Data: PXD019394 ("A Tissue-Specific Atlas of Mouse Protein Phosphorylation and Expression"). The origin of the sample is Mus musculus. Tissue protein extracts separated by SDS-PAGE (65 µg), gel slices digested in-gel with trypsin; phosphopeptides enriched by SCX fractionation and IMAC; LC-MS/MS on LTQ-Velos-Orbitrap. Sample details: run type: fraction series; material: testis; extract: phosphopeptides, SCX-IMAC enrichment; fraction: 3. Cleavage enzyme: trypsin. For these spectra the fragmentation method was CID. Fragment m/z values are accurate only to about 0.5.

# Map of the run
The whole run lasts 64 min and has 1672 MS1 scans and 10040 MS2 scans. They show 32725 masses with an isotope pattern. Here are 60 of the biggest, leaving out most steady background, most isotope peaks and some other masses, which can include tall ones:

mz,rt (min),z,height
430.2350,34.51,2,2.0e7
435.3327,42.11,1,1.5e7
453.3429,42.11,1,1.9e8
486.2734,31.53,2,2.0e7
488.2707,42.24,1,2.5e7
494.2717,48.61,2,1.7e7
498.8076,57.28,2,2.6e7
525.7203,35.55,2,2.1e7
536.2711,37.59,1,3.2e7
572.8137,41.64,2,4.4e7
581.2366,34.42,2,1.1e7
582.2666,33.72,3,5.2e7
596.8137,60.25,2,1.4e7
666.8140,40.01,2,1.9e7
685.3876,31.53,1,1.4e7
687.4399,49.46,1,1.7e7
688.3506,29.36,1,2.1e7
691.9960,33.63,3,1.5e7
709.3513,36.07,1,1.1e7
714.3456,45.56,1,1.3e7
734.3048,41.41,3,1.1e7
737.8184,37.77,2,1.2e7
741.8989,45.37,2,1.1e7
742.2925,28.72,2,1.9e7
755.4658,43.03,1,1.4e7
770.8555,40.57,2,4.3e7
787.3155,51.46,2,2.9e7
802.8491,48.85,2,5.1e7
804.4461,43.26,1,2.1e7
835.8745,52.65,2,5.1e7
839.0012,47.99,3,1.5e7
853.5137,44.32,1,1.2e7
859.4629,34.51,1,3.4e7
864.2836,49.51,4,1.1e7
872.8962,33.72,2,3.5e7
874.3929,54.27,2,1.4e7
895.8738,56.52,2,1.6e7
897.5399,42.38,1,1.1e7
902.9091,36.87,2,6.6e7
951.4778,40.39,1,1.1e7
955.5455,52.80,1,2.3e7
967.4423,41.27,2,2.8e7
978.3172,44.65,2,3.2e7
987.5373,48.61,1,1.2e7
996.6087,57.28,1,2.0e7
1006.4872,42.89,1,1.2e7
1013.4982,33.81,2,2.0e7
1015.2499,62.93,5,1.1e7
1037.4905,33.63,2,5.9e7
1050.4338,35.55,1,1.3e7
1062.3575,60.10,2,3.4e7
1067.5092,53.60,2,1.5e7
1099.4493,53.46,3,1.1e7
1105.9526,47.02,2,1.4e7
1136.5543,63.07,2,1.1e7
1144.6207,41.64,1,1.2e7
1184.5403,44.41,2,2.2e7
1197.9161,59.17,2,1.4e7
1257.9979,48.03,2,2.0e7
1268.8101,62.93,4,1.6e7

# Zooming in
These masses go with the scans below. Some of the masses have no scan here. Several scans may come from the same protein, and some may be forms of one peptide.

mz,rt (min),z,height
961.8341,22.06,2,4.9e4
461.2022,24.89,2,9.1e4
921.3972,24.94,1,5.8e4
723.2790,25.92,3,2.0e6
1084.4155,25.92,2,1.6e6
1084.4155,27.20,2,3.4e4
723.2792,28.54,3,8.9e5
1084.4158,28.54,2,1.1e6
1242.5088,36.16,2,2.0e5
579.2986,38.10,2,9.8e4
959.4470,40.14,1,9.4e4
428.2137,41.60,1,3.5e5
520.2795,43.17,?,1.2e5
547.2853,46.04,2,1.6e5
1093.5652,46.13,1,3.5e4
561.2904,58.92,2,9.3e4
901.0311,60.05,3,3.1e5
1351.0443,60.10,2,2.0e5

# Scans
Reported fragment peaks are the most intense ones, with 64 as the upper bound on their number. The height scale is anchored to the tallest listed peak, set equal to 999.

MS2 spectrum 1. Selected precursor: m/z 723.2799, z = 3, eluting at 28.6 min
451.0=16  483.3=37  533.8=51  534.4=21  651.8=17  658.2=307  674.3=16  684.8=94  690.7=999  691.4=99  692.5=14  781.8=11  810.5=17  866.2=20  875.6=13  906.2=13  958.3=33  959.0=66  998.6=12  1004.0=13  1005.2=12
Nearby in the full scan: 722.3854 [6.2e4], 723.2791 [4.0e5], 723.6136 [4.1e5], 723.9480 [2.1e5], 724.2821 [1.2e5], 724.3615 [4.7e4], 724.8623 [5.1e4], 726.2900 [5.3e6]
Peaks accounted for:
483.3: y9++
533.8: y10++ +T
958.3: y17++
690.7: precursor-H3PO4+++
Match: T[+79.9663]AS[+79.9663]EGS[+79.9663]EAETPEAPKQPAK
Match confidence: uncertain
Also possible: T[+79.9663]AS[+79.9663]EGSEAET[+79.9663]PEAPKQPAK - outside chance
These differ only in where the modification sits.
Protein: La-related protein 7 (Larp7, Q05CL8), if the peptide is right

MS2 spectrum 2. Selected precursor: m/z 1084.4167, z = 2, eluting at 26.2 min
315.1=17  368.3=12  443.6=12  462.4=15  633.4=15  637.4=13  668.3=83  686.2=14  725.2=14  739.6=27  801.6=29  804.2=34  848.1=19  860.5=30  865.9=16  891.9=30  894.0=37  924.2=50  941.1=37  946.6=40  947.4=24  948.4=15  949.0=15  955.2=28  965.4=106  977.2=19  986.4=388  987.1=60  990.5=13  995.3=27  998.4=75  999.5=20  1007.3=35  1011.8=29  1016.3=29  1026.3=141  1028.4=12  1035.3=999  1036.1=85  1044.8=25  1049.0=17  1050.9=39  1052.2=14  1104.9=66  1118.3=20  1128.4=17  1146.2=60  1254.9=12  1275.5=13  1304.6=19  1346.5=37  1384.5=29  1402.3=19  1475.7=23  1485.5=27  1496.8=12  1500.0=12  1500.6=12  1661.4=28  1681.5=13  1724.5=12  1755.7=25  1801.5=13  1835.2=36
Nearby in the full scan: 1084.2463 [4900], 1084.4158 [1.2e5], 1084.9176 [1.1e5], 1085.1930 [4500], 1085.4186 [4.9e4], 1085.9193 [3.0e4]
Peaks accounted for:
315.1: y3+ +PAK
668.3: y6+ +PKQ
965.4: y9+ +PEA
1346.5: y12+ +AET[+79.9663]
1475.7: y13+ +E
998.4: y17++
804.2: b7-H2O+
924.2: b9-H3PO4+
1104.9: b10-H3PO4+
1402.3: b13-H3PO4+
1755.7: b16-H3PO4+
1035.3: precursor-H3PO4++
Match: TAS[+79.9663]EGS[+79.9663]EAET[+79.9663]PEAPKQPAK
Match confidence: probable
Protein: La-related protein 7 (Larp7, Q05CL8)

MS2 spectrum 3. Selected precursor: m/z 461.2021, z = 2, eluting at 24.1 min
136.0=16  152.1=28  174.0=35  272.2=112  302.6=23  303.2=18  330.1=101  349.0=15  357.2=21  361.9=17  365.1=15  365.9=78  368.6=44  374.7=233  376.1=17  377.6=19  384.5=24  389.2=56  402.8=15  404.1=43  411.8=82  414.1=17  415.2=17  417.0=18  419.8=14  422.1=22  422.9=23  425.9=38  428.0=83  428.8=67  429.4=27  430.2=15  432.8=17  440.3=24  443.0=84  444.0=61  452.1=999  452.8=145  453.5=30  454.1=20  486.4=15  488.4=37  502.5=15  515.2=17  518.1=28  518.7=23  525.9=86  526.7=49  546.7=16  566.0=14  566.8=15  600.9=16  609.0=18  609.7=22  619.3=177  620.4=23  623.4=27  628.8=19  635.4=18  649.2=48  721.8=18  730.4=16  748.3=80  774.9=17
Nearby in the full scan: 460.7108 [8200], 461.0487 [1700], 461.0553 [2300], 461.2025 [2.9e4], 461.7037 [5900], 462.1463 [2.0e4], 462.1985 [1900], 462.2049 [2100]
Peaks accounted for:
389.2: y3+ +NQK
619.3: y5+ +TE
748.3: y6+ +E
374.7: y6++
174.0: b1+ +[+42.0106]-M
404.1: b3+ +ET
452.1: precursor-H2O++
620.4: y5+ 13C
Match: [+42.0106]-METENQK
Match confidence: probable
Protein: La-related protein 7 (Larp7, Q05CL8)

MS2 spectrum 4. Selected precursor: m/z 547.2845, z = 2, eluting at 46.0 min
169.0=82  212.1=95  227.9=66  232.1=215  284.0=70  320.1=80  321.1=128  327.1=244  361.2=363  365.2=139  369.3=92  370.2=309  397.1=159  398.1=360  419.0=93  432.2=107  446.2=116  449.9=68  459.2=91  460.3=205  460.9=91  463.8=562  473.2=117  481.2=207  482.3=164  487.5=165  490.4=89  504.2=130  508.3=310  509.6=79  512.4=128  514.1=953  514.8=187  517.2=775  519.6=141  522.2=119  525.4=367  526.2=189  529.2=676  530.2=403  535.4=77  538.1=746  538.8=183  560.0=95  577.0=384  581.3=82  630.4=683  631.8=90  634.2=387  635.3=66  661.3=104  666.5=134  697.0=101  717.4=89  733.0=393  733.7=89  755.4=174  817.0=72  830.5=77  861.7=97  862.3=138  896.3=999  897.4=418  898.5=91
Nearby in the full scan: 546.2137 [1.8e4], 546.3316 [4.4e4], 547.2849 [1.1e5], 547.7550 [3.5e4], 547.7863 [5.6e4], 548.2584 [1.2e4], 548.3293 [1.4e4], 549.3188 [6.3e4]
Peaks accounted for:
232.1: y2+ +GR
361.2: y3+ +E
460.3: y4+ +V
517.2: y5+ +G
630.4: y6+ +L
830.5: y8+ +TV
365.2: b3+ +[+43.0058]-GYT
634.2: b6+ +VLG
862.3: b8+ +VE
446.2: b4-H2O+
538.1: precursor-H2O++
635.3: b6+ 13C
Match: [+43.0058]-GYTVLGVEGR
Match confidence: probable
Protein: Fatty acid synthase (Fasn, P19096)

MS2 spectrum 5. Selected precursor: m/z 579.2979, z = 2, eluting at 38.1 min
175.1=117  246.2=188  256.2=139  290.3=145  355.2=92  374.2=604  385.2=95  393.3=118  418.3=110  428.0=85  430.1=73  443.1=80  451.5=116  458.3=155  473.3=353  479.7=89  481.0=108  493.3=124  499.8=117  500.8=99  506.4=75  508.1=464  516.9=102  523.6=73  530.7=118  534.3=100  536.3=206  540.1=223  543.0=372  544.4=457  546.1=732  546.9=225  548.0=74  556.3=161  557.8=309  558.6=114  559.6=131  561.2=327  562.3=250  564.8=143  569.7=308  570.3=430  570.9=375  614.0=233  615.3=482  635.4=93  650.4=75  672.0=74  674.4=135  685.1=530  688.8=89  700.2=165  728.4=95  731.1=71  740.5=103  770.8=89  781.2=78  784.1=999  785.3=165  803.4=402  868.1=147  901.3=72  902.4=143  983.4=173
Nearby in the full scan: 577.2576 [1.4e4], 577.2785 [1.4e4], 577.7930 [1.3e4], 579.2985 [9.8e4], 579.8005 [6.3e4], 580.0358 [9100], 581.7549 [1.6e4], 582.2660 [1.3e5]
Peaks accounted for:
175.1: y1+ +R
290.3: y2+ +D
418.3: y3+ +Q
546.1: y4+ +Q
674.4: y5+ +Q
803.4: y6+ +E
902.4: y7+ +V
508.1: y8++ +L
256.2: b2+ +[+43.0058]-VL
355.2: b3+ +V
740.5: b6+ +EQQ
983.4: b8+ +QD
570.3: precursor-H2O++
546.9: y4+ 13C
Match: [+43.0058]-VLVEQQQDR
Match confidence: favoured
Protein: DNA-damage inducible protein 2 (Ddi2, A0ABA7IXF2), if the peptide is right

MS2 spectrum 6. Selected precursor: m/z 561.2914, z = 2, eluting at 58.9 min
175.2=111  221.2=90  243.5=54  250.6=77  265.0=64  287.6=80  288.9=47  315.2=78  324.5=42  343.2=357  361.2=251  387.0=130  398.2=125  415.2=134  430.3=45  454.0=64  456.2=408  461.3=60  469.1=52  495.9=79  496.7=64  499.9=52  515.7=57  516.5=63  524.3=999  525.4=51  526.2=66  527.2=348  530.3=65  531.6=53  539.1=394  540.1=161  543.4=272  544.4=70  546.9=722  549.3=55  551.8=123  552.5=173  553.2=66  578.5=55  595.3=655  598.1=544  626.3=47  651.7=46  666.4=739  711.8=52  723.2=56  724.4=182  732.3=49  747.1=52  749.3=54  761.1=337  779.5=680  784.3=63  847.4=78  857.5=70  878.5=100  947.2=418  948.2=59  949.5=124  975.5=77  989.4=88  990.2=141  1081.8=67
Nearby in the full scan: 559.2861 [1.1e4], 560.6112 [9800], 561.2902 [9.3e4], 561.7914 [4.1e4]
Peaks accounted for:
175.2: y1+ +R
361.2: y2+ +W
524.3: y3+ +Y
595.3: y4+ +A
666.4: y5+ +A
779.5: y6+ +L
878.5: y7+ +V
949.5: y8+ +A
343.2: b3+ +[+43.0058]-EAV
456.2: b4+ +L
527.2: b5+ +A
598.1: b6+ +A
761.1: b7+ +Y
947.2: b8+ +W
315.2: a3+
552.5: precursor-H2O++
525.4: y3+ 13C
948.2: b8+ 13C
Match: [+43.0058]-EAVLAAYWR
Match confidence: probable
Protein: Fatty acid synthase (Fasn, P19096)

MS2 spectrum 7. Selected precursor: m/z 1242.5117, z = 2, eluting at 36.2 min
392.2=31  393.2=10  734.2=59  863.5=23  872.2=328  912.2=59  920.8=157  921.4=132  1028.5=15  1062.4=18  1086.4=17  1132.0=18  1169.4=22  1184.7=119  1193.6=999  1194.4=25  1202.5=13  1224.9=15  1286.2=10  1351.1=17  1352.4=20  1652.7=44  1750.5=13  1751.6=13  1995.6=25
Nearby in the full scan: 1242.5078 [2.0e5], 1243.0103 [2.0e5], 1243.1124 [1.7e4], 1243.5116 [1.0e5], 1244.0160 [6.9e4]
Peaks accounted for:
392.2: y3+ +GC[+57.0215]R
734.2: y7+
1062.4: y10+ +GRD
920.8: y18++
1750.5: b18+
863.5: y17-H2O++
1652.7: b18-H3PO4+
872.2: y17++ or y18-H3PO4++
1193.6: precursor-H3PO4++
393.2: y3+ 13C
1751.6: b18+ 13C
Match: [+42.0106]-AAEGASDPAGLSEGS[+79.9663]GRDGAVDGC[+57.0215]R
Match confidence: uncertain
Also possible: [+42.0106]-AAEGASDPAGLS[+79.9663]EGSGRDGAVDGC[+57.0215]R - outside chance
These differ only in where the modification sits.
Protein: Structural maintenance of chromosomes flexible hinge domain-containing protein 1 (Smchd1, Q6P5D8)

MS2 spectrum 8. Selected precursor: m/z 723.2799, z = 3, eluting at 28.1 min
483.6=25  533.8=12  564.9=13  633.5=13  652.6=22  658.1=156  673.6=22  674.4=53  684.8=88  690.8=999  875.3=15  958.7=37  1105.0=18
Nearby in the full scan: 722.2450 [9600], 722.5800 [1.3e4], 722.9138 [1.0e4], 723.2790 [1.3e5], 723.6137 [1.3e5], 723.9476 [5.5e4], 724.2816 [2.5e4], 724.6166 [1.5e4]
Peaks accounted for:
483.6: y9++
958.7: y17++
875.3: b8-H3PO4+
690.8: precursor-H3PO4+++
Match: T[+79.9663]AS[+79.9663]EGS[+79.9663]EAETPEAPKQPAK
Match confidence: outside chance
Also possible: TAS[+79.9663]EGS[+79.9663]EAET[+79.9663]PEAPKQPAK - outside chance; T[+79.9663]ASEGS[+79.9663]EAET[+79.9663]PEAPKQPAK - outside chance; T[+79.9663]AS[+79.9663]EGSEAET[+79.9663]PEAPKQPAK - outside chance
These differ only in where the modification sits.
Protein: La-related protein 7 (Larp7, Q05CL8), if the peptide is right

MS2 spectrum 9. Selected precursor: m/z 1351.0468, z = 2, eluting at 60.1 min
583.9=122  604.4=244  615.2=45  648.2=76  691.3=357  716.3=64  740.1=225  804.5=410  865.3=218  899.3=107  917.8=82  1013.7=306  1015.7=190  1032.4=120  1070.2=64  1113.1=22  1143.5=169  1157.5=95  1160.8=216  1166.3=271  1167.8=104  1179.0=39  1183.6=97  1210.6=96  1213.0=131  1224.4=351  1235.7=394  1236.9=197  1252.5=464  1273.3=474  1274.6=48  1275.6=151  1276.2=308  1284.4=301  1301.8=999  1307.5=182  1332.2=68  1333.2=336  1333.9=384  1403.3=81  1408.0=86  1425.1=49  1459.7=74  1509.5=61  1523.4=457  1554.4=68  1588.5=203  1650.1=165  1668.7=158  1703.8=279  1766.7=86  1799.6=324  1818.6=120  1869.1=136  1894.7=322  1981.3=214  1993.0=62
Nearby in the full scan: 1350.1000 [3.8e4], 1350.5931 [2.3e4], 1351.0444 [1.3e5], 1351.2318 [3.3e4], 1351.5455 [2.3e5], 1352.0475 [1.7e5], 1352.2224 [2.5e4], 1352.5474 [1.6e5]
Peaks accounted for:
604.4: y4+
691.3: y5+ +S
804.5: y6+ +L
917.8: y7+ +L
1032.4: y8+ +D
1160.8: y9+ +Q
1459.7: y12+ +GEL
1588.5: y13+ +E
1703.8: y14+ +D
1818.6: y15+ +D
1157.5: y19++
716.3: b6+
1113.1: b9+ +S[+79.9663]DD
1143.5: y9-NH3+
1213.0: y20-H2O++
865.3: b7-H2O+
1224.4: b10-H2O+
1523.4: b13-H2O+
1766.7: b15-H2O+
1799.6: b16-H3PO4+
1993.0: b17-H2O+
1301.8: precursor-H3PO4++
Match: EEENVDS[+79.9663]DDEGELQDLLSQDWR
Match confidence: secure
Protein: Zinc finger protein 830 (Znf830, Q8R1N0)

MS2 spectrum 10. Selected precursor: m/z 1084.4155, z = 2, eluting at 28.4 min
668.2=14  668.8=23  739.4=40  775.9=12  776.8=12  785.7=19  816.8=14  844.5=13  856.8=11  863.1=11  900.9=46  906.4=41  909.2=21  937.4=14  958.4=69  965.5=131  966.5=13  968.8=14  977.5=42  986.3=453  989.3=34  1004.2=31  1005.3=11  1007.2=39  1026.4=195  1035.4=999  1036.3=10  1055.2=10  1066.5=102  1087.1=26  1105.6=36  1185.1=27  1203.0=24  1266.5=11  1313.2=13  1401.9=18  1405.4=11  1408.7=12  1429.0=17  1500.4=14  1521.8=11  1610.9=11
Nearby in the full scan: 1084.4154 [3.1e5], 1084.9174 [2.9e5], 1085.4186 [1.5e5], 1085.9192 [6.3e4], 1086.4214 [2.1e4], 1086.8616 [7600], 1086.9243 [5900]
Peaks accounted for:
739.4: y7+
965.5: y9+ +PE
1066.5: y10+ +T
958.4: y17++
909.2: y17-H3PO4++
1004.2: b9-H3PO4+
1185.1: b10-H2O+
1035.4: precursor-H3PO4++
966.5: y9+ 13C
1005.3: b9-H3PO4+ 13C
Match: T[+79.9663]AS[+79.9663]EGS[+79.9663]EAETPEAPKQPAK
Match confidence: favoured
Also possible: T[+79.9663]AS[+79.9663]EGSEAET[+79.9663]PEAPKQPAK - outside chance
These differ only in where the modification sits.
Protein: La-related protein 7 (Larp7, Q05CL8)

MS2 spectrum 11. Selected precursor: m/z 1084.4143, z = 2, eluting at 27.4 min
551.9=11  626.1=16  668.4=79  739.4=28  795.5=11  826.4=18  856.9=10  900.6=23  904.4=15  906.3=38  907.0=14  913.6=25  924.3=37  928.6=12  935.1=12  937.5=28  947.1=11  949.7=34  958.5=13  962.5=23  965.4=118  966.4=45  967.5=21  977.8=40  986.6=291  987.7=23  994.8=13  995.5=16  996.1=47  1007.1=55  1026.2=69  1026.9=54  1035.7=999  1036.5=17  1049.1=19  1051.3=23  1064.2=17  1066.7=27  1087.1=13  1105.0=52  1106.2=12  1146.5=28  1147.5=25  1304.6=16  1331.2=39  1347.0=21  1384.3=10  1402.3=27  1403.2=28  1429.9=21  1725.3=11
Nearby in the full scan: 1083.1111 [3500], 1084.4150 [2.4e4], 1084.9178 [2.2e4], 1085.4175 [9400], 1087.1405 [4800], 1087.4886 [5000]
Peaks accounted for:
668.4: y6+
739.4: y7+ +A
965.4: y9+ +PE
1146.5: y10+ +T[+79.9663]
924.3: b9-H3PO4+
1105.0: b10-H3PO4+
1331.2: b12-H3PO4+
1402.3: b13-H3PO4+
962.5: b18-H3PO4++
1035.7: precursor-H3PO4++
966.4: y9+ 13C
1106.2: b10-H3PO4+ 13C
1147.5: y10+ 13C
1403.2: b13-H3PO4+ 13C
Match: T[+79.9663]AS[+79.9663]EGSEAET[+79.9663]PEAPKQPAK
Match confidence: uncertain
Also possible: T[+79.9663]ASEGS[+79.9663]EAET[+79.9663]PEAPKQPAK - outside chance; TAS[+79.9663]EGS[+79.9663]EAET[+79.9663]PEAPKQPAK - outside chance
These differ only in where the modification sits.
Protein: La-related protein 7 (Larp7, Q05CL8)

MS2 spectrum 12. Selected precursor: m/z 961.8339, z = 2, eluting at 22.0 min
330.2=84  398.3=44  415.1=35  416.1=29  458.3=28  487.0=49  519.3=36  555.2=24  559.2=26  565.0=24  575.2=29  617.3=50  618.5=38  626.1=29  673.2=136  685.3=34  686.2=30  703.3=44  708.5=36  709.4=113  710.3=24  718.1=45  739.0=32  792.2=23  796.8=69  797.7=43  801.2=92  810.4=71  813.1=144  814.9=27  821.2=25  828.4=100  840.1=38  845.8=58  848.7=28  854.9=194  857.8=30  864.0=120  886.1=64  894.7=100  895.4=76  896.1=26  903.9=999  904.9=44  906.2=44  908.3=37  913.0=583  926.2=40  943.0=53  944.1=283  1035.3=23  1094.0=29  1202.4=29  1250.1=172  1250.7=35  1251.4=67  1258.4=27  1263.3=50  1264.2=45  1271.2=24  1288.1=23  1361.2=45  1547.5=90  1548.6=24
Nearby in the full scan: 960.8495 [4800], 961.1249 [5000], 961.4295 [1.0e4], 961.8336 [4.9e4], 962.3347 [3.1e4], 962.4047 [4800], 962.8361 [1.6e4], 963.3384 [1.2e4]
Peaks accounted for:
398.3: y4+
565.0: y5+ +S[+79.9663]
1035.3: y9+
1250.1: y12+ +GAS
1547.5: y15+ +PAE
857.8: y16++ +S[+79.9663]
673.2: b6+
801.2: b8+ +GA
1271.2: b12+
575.2: b6-H3PO4+
703.3: b8-H3PO4+
913.0: precursor-H3PO4++
1548.6: y15+ 13C
Match: AHS[+79.9663]PAEGASS[+79.9663]ESSS[+79.9663]PGPK
Match confidence: uncertain
Also possible: AHS[+79.9663]PAEGASSES[+79.9663]SS[+79.9663]PGPK - outside chance; AHS[+79.9663]PAEGASSESS[+79.9663]S[+79.9663]PGPK - outside chance; AHS[+79.9663]PAEGAS[+79.9663]SESSS[+79.9663]PGPK - outside chance
These differ only in where the modification sits.
Protein: Folliculin (Flcn, Q8QZS3)

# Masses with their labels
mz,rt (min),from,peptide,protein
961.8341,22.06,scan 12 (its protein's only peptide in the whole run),AHS[+79.9663]PAEGASS[+79.9663]ESSS[+79.9663]PGPK (site uncertain),Flcn (rests on one peptide)
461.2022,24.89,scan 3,[+42.0106]-METENQK,Larp7
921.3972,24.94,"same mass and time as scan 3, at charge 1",[+42.0106]-METENQK,Larp7
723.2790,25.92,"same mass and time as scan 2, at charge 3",TAS[+79.9663]EGS[+79.9663]EAET[+79.9663]PEAPKQPAK,Larp7
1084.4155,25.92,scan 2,TAS[+79.9663]EGS[+79.9663]EAET[+79.9663]PEAPKQPAK,Larp7
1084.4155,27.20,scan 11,T[+79.9663]AS[+79.9663]EGSEAET[+79.9663]PEAPKQPAK (site uncertain),Larp7
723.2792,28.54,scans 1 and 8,T[+79.9663]AS[+79.9663]EGS[+79.9663]EAETPEAPKQPAK (uncertain),"Larp7, if the peptide is right"
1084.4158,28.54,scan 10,T[+79.9663]AS[+79.9663]EGS[+79.9663]EAETPEAPKQPAK (site uncertain),Larp7
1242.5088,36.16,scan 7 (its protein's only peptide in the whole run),[+42.0106]-AAEGASDPAGLSEGS[+79.9663]GRDGAVDGC[+57.0215]R (site uncertain),Smchd1 (rests on one peptide)
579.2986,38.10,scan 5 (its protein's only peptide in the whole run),[+43.0058]-VLVEQQQDR (uncertain),"Ddi2, if the peptide is right (rests on one peptide)"
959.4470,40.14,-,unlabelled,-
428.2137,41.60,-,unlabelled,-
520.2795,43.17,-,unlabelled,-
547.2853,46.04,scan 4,[+43.0058]-GYTVLGVEGR,Fasn
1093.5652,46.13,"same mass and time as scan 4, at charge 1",[+43.0058]-GYTVLGVEGR,Fasn
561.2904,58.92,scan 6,[+43.0058]-EAVLAAYWR,Fasn
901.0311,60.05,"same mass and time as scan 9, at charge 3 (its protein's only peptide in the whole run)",EEENVDS[+79.9663]DDEGELQDLLSQDWR,Znf830 (rests on one peptide)
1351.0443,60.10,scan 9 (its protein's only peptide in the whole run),EEENVDS[+79.9663]DDEGELQDLLSQDWR,Znf830 (rests on one peptide)

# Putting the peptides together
- Scans 2, 3, 10 and 11: 2 peptides of La-related protein 7 (Larp7, Q05CL8). These scans cover residues 1-7 and 251-269 of its 570 residues. Scans 1 and 8 may belong here too.
- Scans 4 and 6: 2 peptides of Fatty acid synthase (Fasn, P19096). These scans cover residues 469-478 and 598-606 of its 2504 residues.